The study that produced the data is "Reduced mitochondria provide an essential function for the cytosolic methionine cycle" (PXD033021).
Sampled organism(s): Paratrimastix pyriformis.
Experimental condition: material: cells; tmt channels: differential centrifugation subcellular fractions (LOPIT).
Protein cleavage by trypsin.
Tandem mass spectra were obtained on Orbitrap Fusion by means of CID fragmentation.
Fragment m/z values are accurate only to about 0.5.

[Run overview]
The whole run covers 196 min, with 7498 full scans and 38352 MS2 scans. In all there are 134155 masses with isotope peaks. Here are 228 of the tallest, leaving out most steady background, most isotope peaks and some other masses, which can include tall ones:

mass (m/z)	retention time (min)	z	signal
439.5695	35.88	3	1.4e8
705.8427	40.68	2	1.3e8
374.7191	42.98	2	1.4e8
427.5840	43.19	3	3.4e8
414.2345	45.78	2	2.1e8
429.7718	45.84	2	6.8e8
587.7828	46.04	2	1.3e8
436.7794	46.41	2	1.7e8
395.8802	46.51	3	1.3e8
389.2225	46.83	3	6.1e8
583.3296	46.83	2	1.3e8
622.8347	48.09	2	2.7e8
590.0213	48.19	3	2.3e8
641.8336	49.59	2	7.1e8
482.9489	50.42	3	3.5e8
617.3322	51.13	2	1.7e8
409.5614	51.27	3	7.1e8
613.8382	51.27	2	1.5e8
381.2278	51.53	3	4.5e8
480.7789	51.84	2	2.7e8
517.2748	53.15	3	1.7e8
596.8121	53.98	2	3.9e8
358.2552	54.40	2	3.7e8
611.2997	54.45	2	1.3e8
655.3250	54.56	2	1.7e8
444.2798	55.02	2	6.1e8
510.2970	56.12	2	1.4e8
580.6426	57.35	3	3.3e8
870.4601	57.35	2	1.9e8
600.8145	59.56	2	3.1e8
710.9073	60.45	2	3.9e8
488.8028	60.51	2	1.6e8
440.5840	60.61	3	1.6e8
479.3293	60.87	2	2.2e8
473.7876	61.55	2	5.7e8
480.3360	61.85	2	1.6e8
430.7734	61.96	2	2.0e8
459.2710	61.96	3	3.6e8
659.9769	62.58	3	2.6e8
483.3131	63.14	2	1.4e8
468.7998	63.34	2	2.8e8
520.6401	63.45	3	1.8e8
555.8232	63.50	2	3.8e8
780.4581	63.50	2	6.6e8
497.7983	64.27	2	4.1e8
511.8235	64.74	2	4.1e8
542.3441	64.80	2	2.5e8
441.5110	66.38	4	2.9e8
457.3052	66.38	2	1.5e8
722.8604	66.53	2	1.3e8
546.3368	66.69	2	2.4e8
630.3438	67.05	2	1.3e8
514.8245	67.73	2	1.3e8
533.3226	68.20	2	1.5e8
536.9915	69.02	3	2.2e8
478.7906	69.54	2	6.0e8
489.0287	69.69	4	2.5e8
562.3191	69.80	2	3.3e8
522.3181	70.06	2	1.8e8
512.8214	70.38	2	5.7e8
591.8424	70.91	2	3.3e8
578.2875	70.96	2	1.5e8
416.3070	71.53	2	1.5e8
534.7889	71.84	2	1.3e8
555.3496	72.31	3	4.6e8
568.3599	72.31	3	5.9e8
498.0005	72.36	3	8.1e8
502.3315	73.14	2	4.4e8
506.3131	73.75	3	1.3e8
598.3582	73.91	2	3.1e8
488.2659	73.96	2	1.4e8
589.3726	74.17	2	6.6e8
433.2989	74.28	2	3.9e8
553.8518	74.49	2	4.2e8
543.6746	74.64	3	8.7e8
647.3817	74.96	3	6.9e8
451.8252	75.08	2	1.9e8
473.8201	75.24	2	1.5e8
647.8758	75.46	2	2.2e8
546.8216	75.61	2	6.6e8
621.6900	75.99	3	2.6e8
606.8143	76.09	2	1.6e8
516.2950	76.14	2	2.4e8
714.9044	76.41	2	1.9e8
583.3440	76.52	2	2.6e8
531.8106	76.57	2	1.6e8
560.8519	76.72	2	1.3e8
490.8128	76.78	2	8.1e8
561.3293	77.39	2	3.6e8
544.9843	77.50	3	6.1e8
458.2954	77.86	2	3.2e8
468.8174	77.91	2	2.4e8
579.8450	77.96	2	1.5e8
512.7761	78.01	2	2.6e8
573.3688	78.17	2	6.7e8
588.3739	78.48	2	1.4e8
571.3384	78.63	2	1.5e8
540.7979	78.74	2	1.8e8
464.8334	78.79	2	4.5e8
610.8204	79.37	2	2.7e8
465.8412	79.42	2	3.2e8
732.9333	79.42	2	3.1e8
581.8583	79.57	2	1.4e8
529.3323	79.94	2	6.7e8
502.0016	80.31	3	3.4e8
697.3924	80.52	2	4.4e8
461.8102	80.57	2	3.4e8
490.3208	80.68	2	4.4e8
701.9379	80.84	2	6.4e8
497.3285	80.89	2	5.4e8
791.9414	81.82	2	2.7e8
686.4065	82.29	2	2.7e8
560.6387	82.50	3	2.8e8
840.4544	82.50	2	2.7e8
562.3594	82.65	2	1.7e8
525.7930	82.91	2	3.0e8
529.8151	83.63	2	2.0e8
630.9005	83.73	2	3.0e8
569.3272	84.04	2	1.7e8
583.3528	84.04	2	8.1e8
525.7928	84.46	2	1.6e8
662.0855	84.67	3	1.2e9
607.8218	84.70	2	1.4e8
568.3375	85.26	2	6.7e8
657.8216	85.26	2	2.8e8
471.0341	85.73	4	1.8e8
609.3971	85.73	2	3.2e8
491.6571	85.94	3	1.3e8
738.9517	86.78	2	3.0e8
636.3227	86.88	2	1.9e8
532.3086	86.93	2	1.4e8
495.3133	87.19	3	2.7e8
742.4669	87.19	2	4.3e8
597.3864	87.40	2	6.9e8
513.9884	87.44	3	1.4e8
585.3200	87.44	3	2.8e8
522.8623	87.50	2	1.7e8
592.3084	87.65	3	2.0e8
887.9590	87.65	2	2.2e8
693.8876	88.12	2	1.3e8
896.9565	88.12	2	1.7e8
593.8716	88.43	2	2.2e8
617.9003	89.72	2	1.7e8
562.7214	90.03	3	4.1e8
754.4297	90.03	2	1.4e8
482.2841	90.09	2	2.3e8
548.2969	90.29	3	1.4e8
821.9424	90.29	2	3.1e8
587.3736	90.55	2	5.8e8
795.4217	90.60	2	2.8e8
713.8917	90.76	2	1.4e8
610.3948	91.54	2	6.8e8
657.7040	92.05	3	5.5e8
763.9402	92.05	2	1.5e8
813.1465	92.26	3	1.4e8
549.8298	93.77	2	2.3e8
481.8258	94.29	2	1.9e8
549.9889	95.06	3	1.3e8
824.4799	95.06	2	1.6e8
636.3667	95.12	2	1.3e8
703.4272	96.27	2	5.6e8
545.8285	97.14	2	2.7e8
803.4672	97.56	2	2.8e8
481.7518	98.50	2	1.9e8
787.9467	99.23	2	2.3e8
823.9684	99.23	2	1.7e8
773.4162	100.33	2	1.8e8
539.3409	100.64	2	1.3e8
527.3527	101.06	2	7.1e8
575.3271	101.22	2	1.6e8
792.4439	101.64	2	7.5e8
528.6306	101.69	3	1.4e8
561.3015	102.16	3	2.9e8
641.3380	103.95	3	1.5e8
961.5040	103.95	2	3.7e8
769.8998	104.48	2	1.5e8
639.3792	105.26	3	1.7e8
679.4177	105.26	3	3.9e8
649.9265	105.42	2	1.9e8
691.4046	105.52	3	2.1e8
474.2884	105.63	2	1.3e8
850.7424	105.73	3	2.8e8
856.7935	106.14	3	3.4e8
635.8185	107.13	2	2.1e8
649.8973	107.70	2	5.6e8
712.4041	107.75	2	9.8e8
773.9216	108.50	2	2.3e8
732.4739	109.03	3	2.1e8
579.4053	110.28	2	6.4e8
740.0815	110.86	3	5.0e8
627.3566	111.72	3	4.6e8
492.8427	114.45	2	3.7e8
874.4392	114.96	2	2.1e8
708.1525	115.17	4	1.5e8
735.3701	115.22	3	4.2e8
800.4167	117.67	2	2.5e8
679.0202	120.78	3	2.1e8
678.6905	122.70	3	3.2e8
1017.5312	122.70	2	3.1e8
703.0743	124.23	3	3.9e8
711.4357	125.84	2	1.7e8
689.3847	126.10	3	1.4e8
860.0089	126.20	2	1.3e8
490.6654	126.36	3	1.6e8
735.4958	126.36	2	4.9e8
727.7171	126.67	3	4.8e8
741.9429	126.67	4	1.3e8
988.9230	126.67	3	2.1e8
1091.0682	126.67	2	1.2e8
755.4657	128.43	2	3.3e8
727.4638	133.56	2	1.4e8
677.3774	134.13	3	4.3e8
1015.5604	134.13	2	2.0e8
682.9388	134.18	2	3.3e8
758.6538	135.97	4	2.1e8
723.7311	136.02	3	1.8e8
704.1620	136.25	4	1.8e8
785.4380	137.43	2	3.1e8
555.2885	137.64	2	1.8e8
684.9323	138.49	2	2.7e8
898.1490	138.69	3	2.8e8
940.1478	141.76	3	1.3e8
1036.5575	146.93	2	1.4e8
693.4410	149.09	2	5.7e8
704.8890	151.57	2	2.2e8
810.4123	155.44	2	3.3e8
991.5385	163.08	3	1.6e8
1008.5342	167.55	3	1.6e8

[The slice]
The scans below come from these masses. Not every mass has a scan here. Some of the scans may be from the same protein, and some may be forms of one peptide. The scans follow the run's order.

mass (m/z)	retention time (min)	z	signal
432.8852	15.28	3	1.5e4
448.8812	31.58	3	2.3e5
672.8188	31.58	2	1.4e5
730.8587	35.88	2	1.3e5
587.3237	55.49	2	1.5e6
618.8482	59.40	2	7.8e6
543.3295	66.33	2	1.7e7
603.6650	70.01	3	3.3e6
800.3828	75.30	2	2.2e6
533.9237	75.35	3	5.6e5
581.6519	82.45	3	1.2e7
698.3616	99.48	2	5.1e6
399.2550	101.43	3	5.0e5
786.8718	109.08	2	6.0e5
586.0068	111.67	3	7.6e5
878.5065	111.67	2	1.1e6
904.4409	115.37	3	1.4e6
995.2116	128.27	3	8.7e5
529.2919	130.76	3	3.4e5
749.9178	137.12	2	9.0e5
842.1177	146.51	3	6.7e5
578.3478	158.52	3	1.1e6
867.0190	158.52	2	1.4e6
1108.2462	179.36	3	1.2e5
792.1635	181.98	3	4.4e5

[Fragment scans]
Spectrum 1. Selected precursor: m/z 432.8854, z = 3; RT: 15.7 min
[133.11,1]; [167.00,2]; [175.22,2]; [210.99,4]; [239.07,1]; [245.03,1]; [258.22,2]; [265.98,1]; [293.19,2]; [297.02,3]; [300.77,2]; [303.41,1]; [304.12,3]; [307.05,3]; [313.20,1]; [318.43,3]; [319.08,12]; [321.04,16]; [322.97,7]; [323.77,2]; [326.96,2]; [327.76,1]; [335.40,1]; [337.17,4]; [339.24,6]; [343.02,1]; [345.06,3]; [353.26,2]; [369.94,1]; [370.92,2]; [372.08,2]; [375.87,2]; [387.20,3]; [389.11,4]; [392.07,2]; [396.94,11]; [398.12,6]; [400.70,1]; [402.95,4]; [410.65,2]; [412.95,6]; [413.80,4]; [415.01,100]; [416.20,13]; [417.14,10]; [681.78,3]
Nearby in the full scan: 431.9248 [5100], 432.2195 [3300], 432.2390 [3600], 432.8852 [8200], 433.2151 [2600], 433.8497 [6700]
Suggested sequence: unidentified

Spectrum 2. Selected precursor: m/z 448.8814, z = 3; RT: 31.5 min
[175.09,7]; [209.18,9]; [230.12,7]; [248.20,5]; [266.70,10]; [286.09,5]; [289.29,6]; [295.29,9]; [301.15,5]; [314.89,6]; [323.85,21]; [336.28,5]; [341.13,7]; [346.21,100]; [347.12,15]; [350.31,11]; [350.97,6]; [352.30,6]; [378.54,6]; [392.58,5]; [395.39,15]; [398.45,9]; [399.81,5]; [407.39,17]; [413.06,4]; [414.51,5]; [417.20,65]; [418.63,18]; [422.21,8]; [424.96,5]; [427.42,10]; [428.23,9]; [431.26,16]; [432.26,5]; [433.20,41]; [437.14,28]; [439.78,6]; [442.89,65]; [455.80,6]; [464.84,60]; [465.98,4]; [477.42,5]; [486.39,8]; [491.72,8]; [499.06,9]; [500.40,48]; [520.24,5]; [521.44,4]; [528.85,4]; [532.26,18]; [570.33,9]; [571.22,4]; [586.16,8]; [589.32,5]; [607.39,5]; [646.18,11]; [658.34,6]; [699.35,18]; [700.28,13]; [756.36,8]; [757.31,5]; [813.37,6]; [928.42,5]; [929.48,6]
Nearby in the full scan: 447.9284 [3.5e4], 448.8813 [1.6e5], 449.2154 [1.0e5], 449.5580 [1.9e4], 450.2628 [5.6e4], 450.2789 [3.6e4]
Suggested sequence: LTHFAEGGDAGNR - confident, 99%
Interpreted peaks: 175.09 = y1, 209.18 = y4++, 266.70 = y5++, 289.29 = y2, 295.29 = y6++, 323.85 = y7++, 346.21 = y3, 350.31 = b6++, 352.30 = b3, 398.45 = b8-H2O++, 407.39 = b8++, 417.20 = y4, 442.89 = p-H2O+++, 464.84 = b9++, 491.72 = b10-H2O++ or b10-NH3++, 500.40 = b10++, 528.85 = b11++, 532.26 = y5, 570.33 = b5, 589.32 = y6, 646.18 = y7, 699.35 = b6, 756.36 = b7, 813.37 = b8, 928.42 = b9

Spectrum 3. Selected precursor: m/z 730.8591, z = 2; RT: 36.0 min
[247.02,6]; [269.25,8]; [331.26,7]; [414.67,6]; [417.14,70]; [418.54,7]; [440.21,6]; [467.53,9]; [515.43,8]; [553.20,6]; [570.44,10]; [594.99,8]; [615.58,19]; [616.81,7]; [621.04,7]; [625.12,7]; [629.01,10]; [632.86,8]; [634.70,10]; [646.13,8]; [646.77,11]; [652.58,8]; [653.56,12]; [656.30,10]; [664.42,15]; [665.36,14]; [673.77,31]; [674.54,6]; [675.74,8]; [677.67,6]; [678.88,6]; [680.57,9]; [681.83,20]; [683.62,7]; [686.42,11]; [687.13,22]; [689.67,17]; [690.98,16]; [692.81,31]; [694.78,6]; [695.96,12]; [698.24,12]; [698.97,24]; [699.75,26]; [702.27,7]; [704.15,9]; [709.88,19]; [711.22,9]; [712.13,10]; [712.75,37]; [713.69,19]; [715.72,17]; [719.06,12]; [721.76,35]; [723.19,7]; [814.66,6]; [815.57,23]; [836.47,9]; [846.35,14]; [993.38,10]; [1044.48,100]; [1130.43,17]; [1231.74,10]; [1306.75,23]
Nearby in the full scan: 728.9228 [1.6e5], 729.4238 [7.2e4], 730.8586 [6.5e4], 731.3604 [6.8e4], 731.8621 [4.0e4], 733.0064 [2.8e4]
Against scan 2, this peptide measures about 116.08 Da heavier. Recurring here: scan 2's y4 and y7. Moved by the same mass: that scan's b5 to 686.42 (b4 here), b6 to 815.57 (b5 here), b9 to 1044.48 (b8 here).
Suggested sequence: (tmt)-THFAEGGDAGNR - confident, 99%
Interpreted peaks: 331.26 = b1, 414.67 = y9-H2O++, 417.14 = y4, 440.21 = a2, 646.13 = y7, 686.42 = b4, 721.76 = p-H2O++, 815.57 = b5, 846.35 = y9, 993.38 = y10, 1044.48 = b8, 1130.43 = y11

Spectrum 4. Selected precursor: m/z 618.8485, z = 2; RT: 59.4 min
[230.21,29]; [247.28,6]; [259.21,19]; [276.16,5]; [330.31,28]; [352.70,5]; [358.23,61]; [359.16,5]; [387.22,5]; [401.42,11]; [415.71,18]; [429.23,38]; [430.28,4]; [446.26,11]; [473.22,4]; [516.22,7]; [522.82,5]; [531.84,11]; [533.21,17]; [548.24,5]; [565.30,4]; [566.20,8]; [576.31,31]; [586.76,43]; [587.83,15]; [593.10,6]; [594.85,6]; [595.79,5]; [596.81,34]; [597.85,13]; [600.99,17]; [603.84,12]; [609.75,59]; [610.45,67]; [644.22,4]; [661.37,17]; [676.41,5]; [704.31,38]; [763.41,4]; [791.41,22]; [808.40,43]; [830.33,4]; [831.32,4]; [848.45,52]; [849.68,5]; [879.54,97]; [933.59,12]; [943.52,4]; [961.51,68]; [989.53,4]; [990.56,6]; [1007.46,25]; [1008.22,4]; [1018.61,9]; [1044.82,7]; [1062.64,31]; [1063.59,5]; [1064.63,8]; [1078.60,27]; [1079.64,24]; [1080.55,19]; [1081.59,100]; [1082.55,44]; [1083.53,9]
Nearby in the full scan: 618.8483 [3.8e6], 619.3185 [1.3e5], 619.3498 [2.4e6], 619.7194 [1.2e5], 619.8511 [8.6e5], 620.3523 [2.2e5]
Suggested sequence: (tmt)-QAFQSGITR - confident, 99%
Interpreted peaks: 259.21 = y2-NH3, 276.16 = y2, 330.31 = a1, 358.23 = b1, 359.16 = b1 isotope, 429.23 = b2, 430.28 = b2 isotope, 446.26 = y4, 516.22 = y5-NH3, 533.21 = y5, 548.24 = a3, 576.31 = b3, 609.75 = p-H2O++, 644.22 = y6-NH3, 661.37 = y6, 676.41 = a4, 704.31 = b4, 763.41 = a5, 791.41 = b5, 808.40 = y7, 830.33 = b6-H2O, 848.45 = b6, 879.54 = y8, 943.52 = b7-H2O, 961.51 = b7, 1062.64 = b8, 1063.59 = b8 isotope

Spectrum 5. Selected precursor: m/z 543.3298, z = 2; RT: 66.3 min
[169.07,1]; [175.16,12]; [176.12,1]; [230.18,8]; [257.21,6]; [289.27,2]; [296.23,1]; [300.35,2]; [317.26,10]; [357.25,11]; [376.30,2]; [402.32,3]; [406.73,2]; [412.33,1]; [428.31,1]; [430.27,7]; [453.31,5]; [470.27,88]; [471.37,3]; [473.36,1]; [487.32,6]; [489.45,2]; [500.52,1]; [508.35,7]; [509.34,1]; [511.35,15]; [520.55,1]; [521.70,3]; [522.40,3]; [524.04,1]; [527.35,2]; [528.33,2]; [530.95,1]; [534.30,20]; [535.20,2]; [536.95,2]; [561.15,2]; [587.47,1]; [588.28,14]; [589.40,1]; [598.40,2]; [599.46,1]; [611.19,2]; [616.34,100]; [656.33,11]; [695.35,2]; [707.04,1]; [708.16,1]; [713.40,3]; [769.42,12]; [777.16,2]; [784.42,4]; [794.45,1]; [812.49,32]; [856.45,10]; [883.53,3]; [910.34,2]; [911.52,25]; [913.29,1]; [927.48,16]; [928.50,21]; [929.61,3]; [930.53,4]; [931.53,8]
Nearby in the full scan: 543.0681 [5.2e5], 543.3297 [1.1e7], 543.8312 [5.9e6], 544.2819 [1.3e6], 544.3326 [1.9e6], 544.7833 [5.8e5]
Suggested sequence: (tmt)-SLGEPVVR - confident, 99%
Interpreted peaks: 175.16 = y1, 257.21 = y2-NH3, 289.27 = a1, 317.26 = b1, 402.32 = a2, 430.27 = b2, 453.31 = y4-NH3, 470.27 = y4, 471.37 = y4 isotope, 487.32 = b3, 534.30 = p-H2O++, 588.28 = a4, 616.34 = b4, 656.33 = y6, 713.40 = b5, 769.42 = y7, 784.42 = a6, 812.49 = b6, 883.53 = a7, 911.52 = b7

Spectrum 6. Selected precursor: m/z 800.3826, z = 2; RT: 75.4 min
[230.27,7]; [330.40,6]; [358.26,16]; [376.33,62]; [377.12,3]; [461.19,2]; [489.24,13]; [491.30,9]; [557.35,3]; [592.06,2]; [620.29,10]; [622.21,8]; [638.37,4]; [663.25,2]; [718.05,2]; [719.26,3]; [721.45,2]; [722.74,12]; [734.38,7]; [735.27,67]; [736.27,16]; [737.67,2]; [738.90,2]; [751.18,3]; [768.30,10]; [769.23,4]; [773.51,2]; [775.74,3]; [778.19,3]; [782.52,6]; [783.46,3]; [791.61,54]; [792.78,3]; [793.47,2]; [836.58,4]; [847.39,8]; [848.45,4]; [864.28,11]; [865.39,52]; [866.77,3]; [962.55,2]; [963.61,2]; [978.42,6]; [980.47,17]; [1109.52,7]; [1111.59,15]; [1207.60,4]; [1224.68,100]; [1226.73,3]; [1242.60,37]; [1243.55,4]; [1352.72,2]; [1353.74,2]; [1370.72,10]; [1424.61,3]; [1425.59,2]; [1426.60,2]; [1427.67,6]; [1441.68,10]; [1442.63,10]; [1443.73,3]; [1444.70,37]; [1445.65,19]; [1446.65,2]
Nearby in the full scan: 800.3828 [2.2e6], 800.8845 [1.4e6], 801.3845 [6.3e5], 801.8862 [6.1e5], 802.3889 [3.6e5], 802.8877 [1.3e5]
Suggested sequence: (tmt)-QMMDENMDK(tmt) - confident, 99%
Interpreted peaks: 330.40 = a1, 358.26 = b1, 376.33 = y1, 461.19 = a2, 489.24 = b2, 491.30 = y2, 620.29 = b3, 622.21 = y3, 719.26 = y4-NH3, 735.27 = b4, 791.61 = p-H2O++, 864.28 = b5, 865.39 = y5, 962.55 = y6-H2O, 978.42 = b6, 980.47 = y6, 1109.52 = b7, 1111.59 = y7, 1207.60 = b8-NH3, 1224.68 = b8, 1242.60 = y8, 1243.55 = y8 isotope

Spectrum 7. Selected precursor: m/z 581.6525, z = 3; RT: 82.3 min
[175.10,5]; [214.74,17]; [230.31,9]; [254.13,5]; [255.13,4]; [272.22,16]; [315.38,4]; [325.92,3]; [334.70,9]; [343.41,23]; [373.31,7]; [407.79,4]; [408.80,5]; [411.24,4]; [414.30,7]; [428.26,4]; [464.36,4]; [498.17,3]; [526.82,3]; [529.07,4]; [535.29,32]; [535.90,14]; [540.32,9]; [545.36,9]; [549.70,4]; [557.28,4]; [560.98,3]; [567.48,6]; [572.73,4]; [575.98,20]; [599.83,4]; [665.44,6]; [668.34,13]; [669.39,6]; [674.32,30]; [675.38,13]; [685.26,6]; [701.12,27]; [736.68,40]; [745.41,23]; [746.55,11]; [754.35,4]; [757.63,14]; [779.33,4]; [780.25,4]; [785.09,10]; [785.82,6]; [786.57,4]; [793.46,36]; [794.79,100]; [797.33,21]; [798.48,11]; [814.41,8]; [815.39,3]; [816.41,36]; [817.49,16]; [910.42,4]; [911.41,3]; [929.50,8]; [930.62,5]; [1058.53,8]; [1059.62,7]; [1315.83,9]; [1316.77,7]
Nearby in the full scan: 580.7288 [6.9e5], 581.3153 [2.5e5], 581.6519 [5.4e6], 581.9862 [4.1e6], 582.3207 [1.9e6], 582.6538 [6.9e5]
Suggested sequence: (tmt)-LAMEAAIEQERPR - confident, 99%
Interpreted peaks: 175.10 = y1, 214.74 = y3++, 254.13 = y2-H2O, 272.22 = y2, 343.41 = y5++ or b1, 407.79 = y6++, 408.80 = b6++, 411.24 = y3-NH3, 414.30 = b2, 428.26 = y3, 464.36 = y7++, 535.29 = y9++, 540.32 = y4-NH3, 545.36 = b3, 557.28 = y4, 575.98 = p-H2O+++, 599.83 = y10++, 665.44 = y11++, 668.34 = y5-NH3, 669.39 = y5-NH3 isotope, 674.32 = b4, 675.38 = b4 isotope, 685.26 = y5, 701.12 = y12++, 736.68 = b11++, 745.41 = b5, 746.55 = b5 isotope, 785.09 = b12++, 814.41 = y6, 815.39 = y6 isotope, 816.41 = b6, 817.49 = b6 isotope, 929.50 = b7, 930.62 = b7 isotope, 1058.53 = b8, 1315.83 = b10, 1316.77 = b10 isotope

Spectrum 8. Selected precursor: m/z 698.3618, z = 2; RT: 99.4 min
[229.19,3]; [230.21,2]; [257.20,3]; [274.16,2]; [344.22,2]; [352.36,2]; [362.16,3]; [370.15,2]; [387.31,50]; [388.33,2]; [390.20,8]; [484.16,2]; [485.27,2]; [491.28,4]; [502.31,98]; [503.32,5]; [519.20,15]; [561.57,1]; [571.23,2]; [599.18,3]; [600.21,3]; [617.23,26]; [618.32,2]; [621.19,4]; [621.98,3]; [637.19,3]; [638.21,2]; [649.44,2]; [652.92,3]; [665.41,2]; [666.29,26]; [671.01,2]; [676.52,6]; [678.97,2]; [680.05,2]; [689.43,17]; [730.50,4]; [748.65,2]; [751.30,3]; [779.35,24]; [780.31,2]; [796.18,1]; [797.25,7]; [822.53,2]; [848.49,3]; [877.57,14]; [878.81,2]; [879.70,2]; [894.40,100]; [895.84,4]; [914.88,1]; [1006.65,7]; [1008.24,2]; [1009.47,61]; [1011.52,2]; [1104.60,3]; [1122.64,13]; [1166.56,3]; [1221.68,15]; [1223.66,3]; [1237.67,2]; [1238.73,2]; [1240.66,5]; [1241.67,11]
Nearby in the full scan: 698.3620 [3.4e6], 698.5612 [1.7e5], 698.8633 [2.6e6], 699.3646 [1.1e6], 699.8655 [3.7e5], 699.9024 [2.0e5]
Suggested sequence: (tmt)-C(cam)EFIN(deam)DLVR - confident, 99%
Interpreted peaks: 257.20 = y2-NH3, 362.16 = a1, 387.31 = y3, 388.33 = y3 isotope, 390.20 = b1, 491.28 = a2, 502.31 = y4, 503.32 = y4 isotope, 519.20 = b2, 599.18 = y5-H2O, 617.23 = y5, 618.32 = y5 isotope, 666.29 = b3, 689.43 = p-H2O++, 730.50 = y6, 779.35 = b4, 780.31 = b4 isotope, 877.57 = y7, 894.40 = b5, 1006.65 = y8, 1009.47 = b6, 1104.60 = b7-H2O, 1122.64 = b7, 1221.68 = b8

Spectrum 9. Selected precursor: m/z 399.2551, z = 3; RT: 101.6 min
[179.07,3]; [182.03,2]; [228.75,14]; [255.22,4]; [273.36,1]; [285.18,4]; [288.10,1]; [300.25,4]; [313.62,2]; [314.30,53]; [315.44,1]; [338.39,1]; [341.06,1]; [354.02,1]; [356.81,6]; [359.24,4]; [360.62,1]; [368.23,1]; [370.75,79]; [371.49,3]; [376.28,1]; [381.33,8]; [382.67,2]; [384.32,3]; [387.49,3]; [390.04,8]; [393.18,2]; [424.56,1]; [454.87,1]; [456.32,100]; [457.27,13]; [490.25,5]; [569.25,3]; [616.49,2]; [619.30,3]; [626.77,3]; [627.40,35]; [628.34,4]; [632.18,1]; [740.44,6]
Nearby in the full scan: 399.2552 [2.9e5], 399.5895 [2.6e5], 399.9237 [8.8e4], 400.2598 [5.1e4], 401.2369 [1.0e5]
Suggested sequence: (tmt)-LFHIPALR - confident, 99%
Interpreted peaks: 228.75 = y4++, 314.30 = b3++, 359.24 = y3, 370.75 = b4++, 456.32 = y4, 457.27 = y4 isotope, 490.25 = b2, 569.25 = y5, 627.40 = b3, 628.34 = b3 isotope, 740.44 = b4

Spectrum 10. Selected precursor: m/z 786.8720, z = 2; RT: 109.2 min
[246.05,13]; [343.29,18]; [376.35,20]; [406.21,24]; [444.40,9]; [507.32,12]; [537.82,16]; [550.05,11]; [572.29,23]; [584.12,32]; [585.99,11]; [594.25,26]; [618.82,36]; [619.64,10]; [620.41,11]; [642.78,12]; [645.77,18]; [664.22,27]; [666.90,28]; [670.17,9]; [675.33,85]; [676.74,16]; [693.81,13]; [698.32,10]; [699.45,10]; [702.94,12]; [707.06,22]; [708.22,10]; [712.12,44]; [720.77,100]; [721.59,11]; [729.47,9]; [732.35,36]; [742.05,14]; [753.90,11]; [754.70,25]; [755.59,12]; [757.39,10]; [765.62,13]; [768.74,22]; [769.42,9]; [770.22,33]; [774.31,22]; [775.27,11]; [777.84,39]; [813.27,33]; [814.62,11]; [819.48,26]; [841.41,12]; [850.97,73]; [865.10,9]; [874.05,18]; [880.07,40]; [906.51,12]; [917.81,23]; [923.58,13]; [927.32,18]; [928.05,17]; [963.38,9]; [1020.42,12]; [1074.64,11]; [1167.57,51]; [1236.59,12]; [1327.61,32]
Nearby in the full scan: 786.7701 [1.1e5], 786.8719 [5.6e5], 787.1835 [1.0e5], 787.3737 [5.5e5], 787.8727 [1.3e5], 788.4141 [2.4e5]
Suggested sequence: (tmt)-ITGAC(cam)SSGGFC(cam)IN - confident, 99%
Interpreted peaks: 246.05 = y2, 343.29 = b1, 406.21 = y3, 444.40 = b2, 572.29 = b4, 732.35 = b5, 777.84 = p-H2O++, 819.48 = b6, 841.41 = y8, 906.51 = b7, 963.38 = b8, 1020.42 = b9, 1167.57 = b10, 1327.61 = b11

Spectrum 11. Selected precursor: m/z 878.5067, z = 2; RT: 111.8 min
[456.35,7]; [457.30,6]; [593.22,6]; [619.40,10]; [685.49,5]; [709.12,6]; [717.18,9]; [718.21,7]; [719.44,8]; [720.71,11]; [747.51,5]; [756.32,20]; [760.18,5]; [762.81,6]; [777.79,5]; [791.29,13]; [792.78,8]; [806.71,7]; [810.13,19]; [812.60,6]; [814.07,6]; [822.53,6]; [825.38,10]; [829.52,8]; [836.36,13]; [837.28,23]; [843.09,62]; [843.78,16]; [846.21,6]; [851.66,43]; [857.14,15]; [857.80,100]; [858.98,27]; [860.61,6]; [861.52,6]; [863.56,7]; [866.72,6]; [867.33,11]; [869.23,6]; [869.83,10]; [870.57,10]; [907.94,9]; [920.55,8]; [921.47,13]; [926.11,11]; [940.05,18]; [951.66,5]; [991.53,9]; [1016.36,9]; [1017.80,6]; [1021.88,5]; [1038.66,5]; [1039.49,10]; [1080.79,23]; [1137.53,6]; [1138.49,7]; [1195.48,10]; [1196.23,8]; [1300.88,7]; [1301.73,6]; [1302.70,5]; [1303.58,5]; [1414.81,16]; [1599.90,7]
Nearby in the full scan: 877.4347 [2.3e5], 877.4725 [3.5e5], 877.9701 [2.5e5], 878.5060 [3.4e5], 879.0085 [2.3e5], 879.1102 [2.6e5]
Suggested sequence: (tmt)-ILYVSDGQFQK(tmt) - probable, 90%
Interpreted peaks: 456.35 = b2, 619.40 = b3, 836.36 = y5, 869.83 = p-H2O++, 920.55 = b6, 951.66 = y6, 1038.66 = y7, 1137.53 = y8

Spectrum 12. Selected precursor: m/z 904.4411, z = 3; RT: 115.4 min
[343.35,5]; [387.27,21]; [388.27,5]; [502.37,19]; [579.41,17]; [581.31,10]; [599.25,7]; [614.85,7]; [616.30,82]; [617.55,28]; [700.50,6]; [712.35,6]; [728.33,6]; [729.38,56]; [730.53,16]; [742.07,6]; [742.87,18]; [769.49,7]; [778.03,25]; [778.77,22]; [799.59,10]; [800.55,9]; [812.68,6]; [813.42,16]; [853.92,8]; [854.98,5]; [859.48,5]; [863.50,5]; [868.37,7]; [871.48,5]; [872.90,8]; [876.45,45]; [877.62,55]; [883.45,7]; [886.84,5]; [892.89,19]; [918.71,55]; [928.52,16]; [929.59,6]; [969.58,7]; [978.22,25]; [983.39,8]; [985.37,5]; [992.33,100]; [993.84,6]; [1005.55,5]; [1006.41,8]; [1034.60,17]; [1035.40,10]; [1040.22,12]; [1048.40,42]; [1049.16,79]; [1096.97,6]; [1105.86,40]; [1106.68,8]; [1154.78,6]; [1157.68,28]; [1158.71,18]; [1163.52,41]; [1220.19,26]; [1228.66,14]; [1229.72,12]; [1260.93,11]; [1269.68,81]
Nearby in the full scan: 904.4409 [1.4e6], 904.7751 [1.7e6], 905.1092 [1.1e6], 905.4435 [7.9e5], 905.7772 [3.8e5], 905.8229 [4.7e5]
Suggested sequence: (tmt)-LTHFAEGGDAGNRC(triox)EFINDLVR - probable, 85%
Interpreted peaks: 343.35 = b1, 387.27 = y3, 388.27 = y3 isotope, 502.37 = y4, 579.41 = b9++, 581.31 = b3, 599.25 = y5-NH3, 614.85 = b10++, 616.30 = y5, 712.35 = y6-NH3, 728.33 = b4, 729.38 = y6, 730.53 = y6 isotope, 778.03 = y13++, 778.77 = b13++, 799.59 = b5, 813.42 = b20+++, 853.92 = b14++, 859.48 = y7-NH3, 876.45 = y7, 883.45 = y16-H2O++, 892.89 = y16++, 918.71 = b15++, 928.52 = b6, 929.59 = b6 isotope, 985.37 = b7, 992.33 = y18++ or b16++, 1005.55 = y8, 1048.40 = b17++, 1105.86 = b18++, 1157.68 = b9, 1158.71 = b9 isotope, 1163.52 = b19++, 1228.66 = b10, 1229.72 = b10 isotope

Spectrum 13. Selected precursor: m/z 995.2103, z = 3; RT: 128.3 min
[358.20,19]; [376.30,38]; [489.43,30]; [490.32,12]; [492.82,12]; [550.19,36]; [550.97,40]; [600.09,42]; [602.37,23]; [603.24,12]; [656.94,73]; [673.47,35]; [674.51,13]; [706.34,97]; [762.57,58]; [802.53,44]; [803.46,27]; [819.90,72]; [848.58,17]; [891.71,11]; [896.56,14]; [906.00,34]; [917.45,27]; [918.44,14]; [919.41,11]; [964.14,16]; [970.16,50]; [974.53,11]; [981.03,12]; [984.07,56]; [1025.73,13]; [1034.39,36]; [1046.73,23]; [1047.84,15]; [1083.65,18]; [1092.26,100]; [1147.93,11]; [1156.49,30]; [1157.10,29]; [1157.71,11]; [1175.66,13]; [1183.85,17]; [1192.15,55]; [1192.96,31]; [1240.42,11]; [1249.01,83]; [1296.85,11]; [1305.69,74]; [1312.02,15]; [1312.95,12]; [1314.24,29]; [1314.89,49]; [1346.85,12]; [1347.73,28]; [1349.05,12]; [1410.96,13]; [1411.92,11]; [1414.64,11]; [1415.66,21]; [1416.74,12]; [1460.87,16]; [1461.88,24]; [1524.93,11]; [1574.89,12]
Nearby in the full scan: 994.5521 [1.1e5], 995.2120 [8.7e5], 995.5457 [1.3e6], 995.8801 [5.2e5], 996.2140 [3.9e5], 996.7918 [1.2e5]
Suggested sequence: (tmt)-QPFRPEDVIVLNGNEEDEALLK(tmt) - confident, 99%
Interpreted peaks: 358.20 = b1, 376.30 = y1, 489.43 = y2, 490.32 = y2 isotope, 492.82 = b6++, 550.19 = b7++, 600.09 = b8++, 602.37 = b3 or y3, 673.47 = y4, 674.51 = y4 isotope, 762.57 = b11++, 802.53 = y5, 803.46 = y5 isotope, 819.90 = b12++, 917.45 = y6, 918.44 = y6 isotope, 1034.39 = b16++, 1046.73 = y7, 1047.84 = y7 isotope, 1156.49 = b18++, 1175.66 = y8, 1460.87 = y11

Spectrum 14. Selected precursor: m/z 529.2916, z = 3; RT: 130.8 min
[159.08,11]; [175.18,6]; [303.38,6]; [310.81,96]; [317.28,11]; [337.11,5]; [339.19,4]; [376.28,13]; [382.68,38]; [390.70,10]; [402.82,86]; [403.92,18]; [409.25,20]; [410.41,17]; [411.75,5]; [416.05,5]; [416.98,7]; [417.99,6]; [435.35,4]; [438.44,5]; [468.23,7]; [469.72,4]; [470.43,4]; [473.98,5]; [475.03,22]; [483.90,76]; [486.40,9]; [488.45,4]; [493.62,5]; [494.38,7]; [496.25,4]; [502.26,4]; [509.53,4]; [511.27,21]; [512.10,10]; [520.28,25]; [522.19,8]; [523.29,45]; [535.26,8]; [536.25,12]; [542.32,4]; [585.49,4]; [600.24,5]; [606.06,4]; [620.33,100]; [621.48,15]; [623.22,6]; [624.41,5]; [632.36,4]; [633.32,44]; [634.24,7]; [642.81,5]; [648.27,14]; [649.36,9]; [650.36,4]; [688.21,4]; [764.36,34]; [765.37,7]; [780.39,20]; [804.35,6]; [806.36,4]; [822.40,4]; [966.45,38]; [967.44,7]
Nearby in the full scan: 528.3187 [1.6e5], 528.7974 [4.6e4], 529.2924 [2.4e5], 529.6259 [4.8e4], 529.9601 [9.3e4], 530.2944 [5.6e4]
Suggested sequence: (tmt)-AANFM(ox)WPFK(tmt) - confident, 98%
Interpreted peaks: 159.08 = imm. W, 310.81 = y3++, 317.28 = b4++, 376.28 = y1, 390.70 = b5++, 483.90 = b6++, 486.40 = b3, 523.29 = y2, 620.33 = y3, 621.48 = y3 isotope, 633.32 = b4, 634.24 = b4 isotope, 780.39 = b5, 806.36 = y4, 966.45 = b6, 967.44 = b6 isotope

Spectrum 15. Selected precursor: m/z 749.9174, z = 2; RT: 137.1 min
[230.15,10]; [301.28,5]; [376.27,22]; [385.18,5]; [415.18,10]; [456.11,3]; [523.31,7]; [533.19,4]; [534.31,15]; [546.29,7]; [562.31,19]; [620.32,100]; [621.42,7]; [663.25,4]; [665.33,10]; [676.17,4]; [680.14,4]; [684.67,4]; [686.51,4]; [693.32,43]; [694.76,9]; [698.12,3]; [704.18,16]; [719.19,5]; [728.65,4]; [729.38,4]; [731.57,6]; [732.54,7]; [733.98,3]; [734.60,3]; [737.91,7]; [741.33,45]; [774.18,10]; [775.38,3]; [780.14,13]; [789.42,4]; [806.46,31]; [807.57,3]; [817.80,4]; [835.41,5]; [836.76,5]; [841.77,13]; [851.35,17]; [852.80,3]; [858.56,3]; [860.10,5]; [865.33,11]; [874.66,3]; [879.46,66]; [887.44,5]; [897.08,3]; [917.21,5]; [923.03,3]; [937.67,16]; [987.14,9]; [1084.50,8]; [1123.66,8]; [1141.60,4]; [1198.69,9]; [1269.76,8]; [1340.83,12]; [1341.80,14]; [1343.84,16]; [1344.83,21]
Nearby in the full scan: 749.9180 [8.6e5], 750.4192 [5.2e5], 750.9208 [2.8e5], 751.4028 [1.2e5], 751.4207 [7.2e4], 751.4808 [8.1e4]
Relative to scan 14, this peptide measures about 87.03 Da lighter. Recurring here: that scan's y1, y2, y3 and y4. Shifted by that mass: scan 14's b5 to 693.32 (b4 here), b6 to 879.46 (b5 here).
Suggested sequence: (tmt)-ANFMWPFK(tmt) - confident, 99%
Interpreted peaks: 301.28 = b1, 376.27 = y1, 415.18 = b2, 523.31 = y2, 534.31 = a3, 562.31 = b3, 620.32 = y3, 621.42 = y3 isotope, 665.33 = a4, 693.32 = b4, 741.33 = p-H2O++, 789.42 = y4-NH3, 806.46 = y4, 807.57 = y4 isotope, 879.46 = b5, 937.67 = y5, 1084.50 = y6, 1123.66 = b7, 1198.69 = y7

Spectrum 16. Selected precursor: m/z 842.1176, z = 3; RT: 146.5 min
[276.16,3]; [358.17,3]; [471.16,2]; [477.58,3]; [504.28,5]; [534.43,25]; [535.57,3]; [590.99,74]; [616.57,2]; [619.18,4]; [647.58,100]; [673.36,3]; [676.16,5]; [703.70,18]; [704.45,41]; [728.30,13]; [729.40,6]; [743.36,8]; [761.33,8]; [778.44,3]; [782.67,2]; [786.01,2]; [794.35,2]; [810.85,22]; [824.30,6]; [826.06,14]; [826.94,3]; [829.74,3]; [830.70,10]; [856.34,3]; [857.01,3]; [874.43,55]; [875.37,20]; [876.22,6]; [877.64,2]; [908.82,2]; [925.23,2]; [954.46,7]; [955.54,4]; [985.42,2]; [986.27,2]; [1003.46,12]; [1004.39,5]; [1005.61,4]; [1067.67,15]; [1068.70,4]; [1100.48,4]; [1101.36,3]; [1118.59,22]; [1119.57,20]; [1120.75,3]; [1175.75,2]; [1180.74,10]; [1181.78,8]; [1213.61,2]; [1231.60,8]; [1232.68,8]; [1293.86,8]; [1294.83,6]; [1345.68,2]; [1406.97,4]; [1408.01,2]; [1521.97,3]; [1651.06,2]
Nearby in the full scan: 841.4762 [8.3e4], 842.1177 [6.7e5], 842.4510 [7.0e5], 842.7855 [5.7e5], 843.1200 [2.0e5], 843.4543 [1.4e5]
Suggested sequence: (tmt)-ALANEPELLLLDEPTGDLDTR - confident, 99%
Interpreted peaks: 276.16 = y2, 504.28 = y4, 534.43 = b8++, 590.99 = b9++, 616.57 = y11++, 619.18 = y5, 647.58 = b10++, 676.16 = y6, 703.70 = b11++, 728.30 = b5, 786.01 = y14++, 826.06 = b13++, 874.43 = y8, 875.37 = y8 isotope, 925.23 = b15++, 985.42 = y9-H2O, 1003.46 = y9, 1004.39 = y9 isotope, 1067.67 = b8 or b18++, 1100.48 = y10-H2O, 1101.36 = y10-H2O isotope, 1118.59 = y10, 1175.75 = b20++, 1180.74 = b9, 1181.78 = b9 isotope, 1213.61 = y11-H2O, 1231.60 = y11, 1293.86 = b10, 1294.83 = b10 isotope, 1406.97 = b11, 1408.01 = b11 isotope, 1521.97 = b12, 1651.06 = b13

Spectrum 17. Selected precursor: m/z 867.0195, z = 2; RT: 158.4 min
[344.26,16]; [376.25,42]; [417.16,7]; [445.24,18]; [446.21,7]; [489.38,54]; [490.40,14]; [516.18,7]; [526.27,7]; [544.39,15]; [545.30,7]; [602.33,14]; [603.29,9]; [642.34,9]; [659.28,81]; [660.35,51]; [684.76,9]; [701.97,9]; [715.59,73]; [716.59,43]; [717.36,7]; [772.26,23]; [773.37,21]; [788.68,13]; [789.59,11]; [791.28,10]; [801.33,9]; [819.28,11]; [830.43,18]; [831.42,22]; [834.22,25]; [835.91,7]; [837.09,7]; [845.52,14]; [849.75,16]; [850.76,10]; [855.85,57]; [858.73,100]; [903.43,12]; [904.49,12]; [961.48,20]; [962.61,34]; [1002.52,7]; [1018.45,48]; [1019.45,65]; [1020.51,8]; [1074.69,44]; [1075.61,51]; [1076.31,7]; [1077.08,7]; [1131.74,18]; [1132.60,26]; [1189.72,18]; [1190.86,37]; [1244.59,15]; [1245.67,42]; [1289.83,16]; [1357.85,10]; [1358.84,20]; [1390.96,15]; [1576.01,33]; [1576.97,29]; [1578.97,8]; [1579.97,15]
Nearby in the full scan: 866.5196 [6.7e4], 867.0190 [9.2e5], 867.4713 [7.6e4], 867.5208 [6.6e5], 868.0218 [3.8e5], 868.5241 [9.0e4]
Suggested sequence: (tmt)-NTVDIMDLILK(tmt) - confident, 99%
Interpreted peaks: 344.26 = b1, 376.25 = y1, 417.16 = a2, 445.24 = b2, 446.21 = b2 isotope, 489.38 = y2, 490.40 = y2 isotope, 516.18 = a3, 526.27 = b3-H2O, 544.39 = b3, 545.30 = b3 isotope, 602.33 = y3, 642.34 = b4-NH3, 659.28 = b4, 715.59 = y4, 716.59 = y4 isotope, 830.43 = y5, 903.43 = b6, 961.48 = y6, 1018.45 = b7, 1074.69 = y7, 1189.72 = y8, 1244.59 = b9, 1357.85 = b10

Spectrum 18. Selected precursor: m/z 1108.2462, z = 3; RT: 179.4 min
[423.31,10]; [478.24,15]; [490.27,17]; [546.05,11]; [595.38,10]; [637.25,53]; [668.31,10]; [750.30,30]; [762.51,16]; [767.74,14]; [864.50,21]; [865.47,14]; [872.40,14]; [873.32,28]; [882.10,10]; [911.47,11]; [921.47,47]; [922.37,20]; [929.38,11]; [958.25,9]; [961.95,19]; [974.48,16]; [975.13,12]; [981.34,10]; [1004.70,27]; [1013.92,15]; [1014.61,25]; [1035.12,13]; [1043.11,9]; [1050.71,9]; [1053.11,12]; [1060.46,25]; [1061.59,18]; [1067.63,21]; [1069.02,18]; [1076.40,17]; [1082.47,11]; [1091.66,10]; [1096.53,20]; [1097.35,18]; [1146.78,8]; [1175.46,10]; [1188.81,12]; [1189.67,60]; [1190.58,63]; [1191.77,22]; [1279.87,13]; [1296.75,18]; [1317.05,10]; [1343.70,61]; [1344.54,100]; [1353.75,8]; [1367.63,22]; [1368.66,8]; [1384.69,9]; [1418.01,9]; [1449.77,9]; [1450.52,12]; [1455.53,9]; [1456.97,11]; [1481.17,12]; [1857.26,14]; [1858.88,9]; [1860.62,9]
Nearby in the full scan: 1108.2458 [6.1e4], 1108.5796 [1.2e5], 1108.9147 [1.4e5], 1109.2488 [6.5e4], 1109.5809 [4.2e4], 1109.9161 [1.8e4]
Suggested sequence: (tmt)-WLTC(cam)AISGAPLTNEIVADEMGNIFNK(tmt) - probable, 90%
Interpreted peaks: 490.27 = y2, 637.25 = y3, 750.30 = y4, 864.50 = y5, 865.47 = y5 isotope, 872.40 = b14++, 921.47 = y6, 922.37 = y6 isotope, 929.38 = b15++, 974.48 = b6, 1013.92 = b17++, 1067.63 = y17++, 1175.46 = y20++, 1189.67 = b9, 1296.75 = y9, 1343.70 = b23++, 1367.63 = y10, 1368.66 = y10 isotope, 1449.77 = y11-NH3

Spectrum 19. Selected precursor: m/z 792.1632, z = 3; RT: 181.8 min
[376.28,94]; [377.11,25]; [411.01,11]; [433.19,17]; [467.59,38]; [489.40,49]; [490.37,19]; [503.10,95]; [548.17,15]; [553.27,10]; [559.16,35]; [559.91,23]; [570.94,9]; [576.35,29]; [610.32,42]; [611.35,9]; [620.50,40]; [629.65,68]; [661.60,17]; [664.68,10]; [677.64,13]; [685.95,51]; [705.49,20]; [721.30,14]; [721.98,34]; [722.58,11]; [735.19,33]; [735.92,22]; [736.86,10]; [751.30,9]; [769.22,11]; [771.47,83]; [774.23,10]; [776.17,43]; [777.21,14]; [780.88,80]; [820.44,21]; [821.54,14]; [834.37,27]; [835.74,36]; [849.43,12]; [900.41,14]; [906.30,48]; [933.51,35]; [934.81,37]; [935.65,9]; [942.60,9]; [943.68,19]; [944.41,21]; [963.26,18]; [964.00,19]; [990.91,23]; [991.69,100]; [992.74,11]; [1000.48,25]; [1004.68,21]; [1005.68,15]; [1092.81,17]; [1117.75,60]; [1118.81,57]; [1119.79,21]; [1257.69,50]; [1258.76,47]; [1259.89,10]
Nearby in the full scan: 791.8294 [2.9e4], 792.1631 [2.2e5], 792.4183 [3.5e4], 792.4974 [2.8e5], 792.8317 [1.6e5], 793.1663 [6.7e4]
Suggested sequence: (tmt)-GPILPIIALPNLVEESIK(tmt) - confident, 99%
Interpreted peaks: 376.28 = y1, 377.11 = y1 isotope, 489.40 = y2, 490.37 = y2 isotope, 559.16 = b9++, 576.35 = y3, 610.32 = b4, 611.35 = b4 isotope, 629.65 = y9++, 685.95 = y10++, 705.49 = y4, 721.30 = y11++ or b12++, 771.47 = b13++, 820.44 = b6, 821.54 = b6 isotope, 834.37 = y5, 835.74 = b14++, 933.51 = y6, 943.68 = b16++, 1004.68 = b8, 1005.68 = b8 isotope, 1117.75 = b9, 1257.69 = y9, 1258.76 = y9 isotope

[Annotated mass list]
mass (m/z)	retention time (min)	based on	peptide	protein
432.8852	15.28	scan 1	unassigned	-
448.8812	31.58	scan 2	LTHFAEGGDAGNR	Multisubstrate pseudouridine synthase 7 (A0ABQ8USG0)
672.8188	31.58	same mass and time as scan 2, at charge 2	LTHFAEGGDAGNR	Multisubstrate pseudouridine synthase 7 (A0ABQ8USG0)
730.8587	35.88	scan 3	(tmt)-THFAEGGDAGNR	Multisubstrate pseudouridine synthase 7 (A0ABQ8USG0)
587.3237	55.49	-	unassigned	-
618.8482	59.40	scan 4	(tmt)-QAFQSGITR	Aldehyde dehydrogenase (A0ABQ8UEA7)
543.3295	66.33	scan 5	(tmt)-SLGEPVVR	ABC transporter H family member 2 (A0ABQ8UCT6)
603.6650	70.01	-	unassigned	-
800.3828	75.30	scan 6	(tmt)-QMMDENMDK(tmt)	Aldehyde dehydrogenase (A0ABQ8UEA7)
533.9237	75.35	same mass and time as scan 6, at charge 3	(tmt)-QMMDENMDK(tmt)	Aldehyde dehydrogenase (A0ABQ8UEA7)
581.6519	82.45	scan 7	(tmt)-LAMEAAIEQERPR	Aldehyde dehydrogenase (A0ABQ8UEA7)
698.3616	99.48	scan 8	(tmt)-C(cam)EFIN(deam)DLVR	Multisubstrate pseudouridine synthase 7 (A0ABQ8USG0)
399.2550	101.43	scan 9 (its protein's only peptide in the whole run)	(tmt)-LFHIPALR	Cleavage polyadenylation specificity factor (A0ABQ8UEC4) (rests on one peptide)
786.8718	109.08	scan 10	(tmt)-ITGAC(cam)SSGGFC(cam)IN	Aldehyde dehydrogenase (A0ABQ8UEA7)
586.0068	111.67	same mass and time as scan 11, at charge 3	(tmt)-ILYVSDGQFQK(tmt)	ABC transporter H family member 2 (A0ABQ8UCT6)
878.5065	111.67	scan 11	(tmt)-ILYVSDGQFQK(tmt)	ABC transporter H family member 2 (A0ABQ8UCT6)
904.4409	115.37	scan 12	(tmt)-LTHFAEGGDAGNRC(triox)EFINDLVR	Multisubstrate pseudouridine synthase 7 (A0ABQ8USG0)
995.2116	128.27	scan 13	(tmt)-QPFRPEDVIVLNGNEEDEALLK(tmt)	Replication termination factor 2 (A0ABQ8USB0)
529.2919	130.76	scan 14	(tmt)-AANFM(ox)WPFK(tmt)	Multisubstrate pseudouridine synthase 7 (A0ABQ8USG0)
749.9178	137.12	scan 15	(tmt)-ANFMWPFK(tmt)	Multisubstrate pseudouridine synthase 7 (A0ABQ8USG0)
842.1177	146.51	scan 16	(tmt)-ALANEPELLLLDEPTGDLDTR	ABC transporter H family member 2 (A0ABQ8UCT6)
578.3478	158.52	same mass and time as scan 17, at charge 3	(tmt)-NTVDIMDLILK(tmt)	ABC transporter H family member 2 (A0ABQ8UCT6)
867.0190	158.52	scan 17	(tmt)-NTVDIMDLILK(tmt)	ABC transporter H family member 2 (A0ABQ8UCT6)
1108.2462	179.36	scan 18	(tmt)-WLTC(cam)AISGAPLTNEIVADEMGNIFNK(tmt)	Replication termination factor 2 (A0ABQ8USB0)
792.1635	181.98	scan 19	(tmt)-GPILPIIALPNLVEESIK(tmt)	Aldehyde dehydrogenase (A0ABQ8UEA7)

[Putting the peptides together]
- Scans 2, 3, 8, 12, 14 and 15: 6 peptides of Multisubstrate pseudouridine synthase 7 (PAPYR_1242, A0ABQ8USG0). These scans cover residues 841-849 and 861-882 of its 885 residues.
- Scans 4, 6, 7, 10 and 19: 5 peptides of Aldehyde dehydrogenase (PAPYR_6856, A0ABQ8UEA7). These scans cover residues 104-116, 132-140, 154-162, 464-481 and 505-517 of its 584 residues.
- Scans 5, 11, 16 and 17: 4 peptides of ABC transporter H family member 2 (PAPYR_9321, A0ABQ8UCT6). These scans cover residues 38-45, 208-239 and 264-274 of its 303 residues.
- Scans 13 and 18: 2 peptides of Replication termination factor 2 (PAPYR_3448, A0ABQ8USB0). These scans cover residues 34-59 and 156-177 of its 349 residues.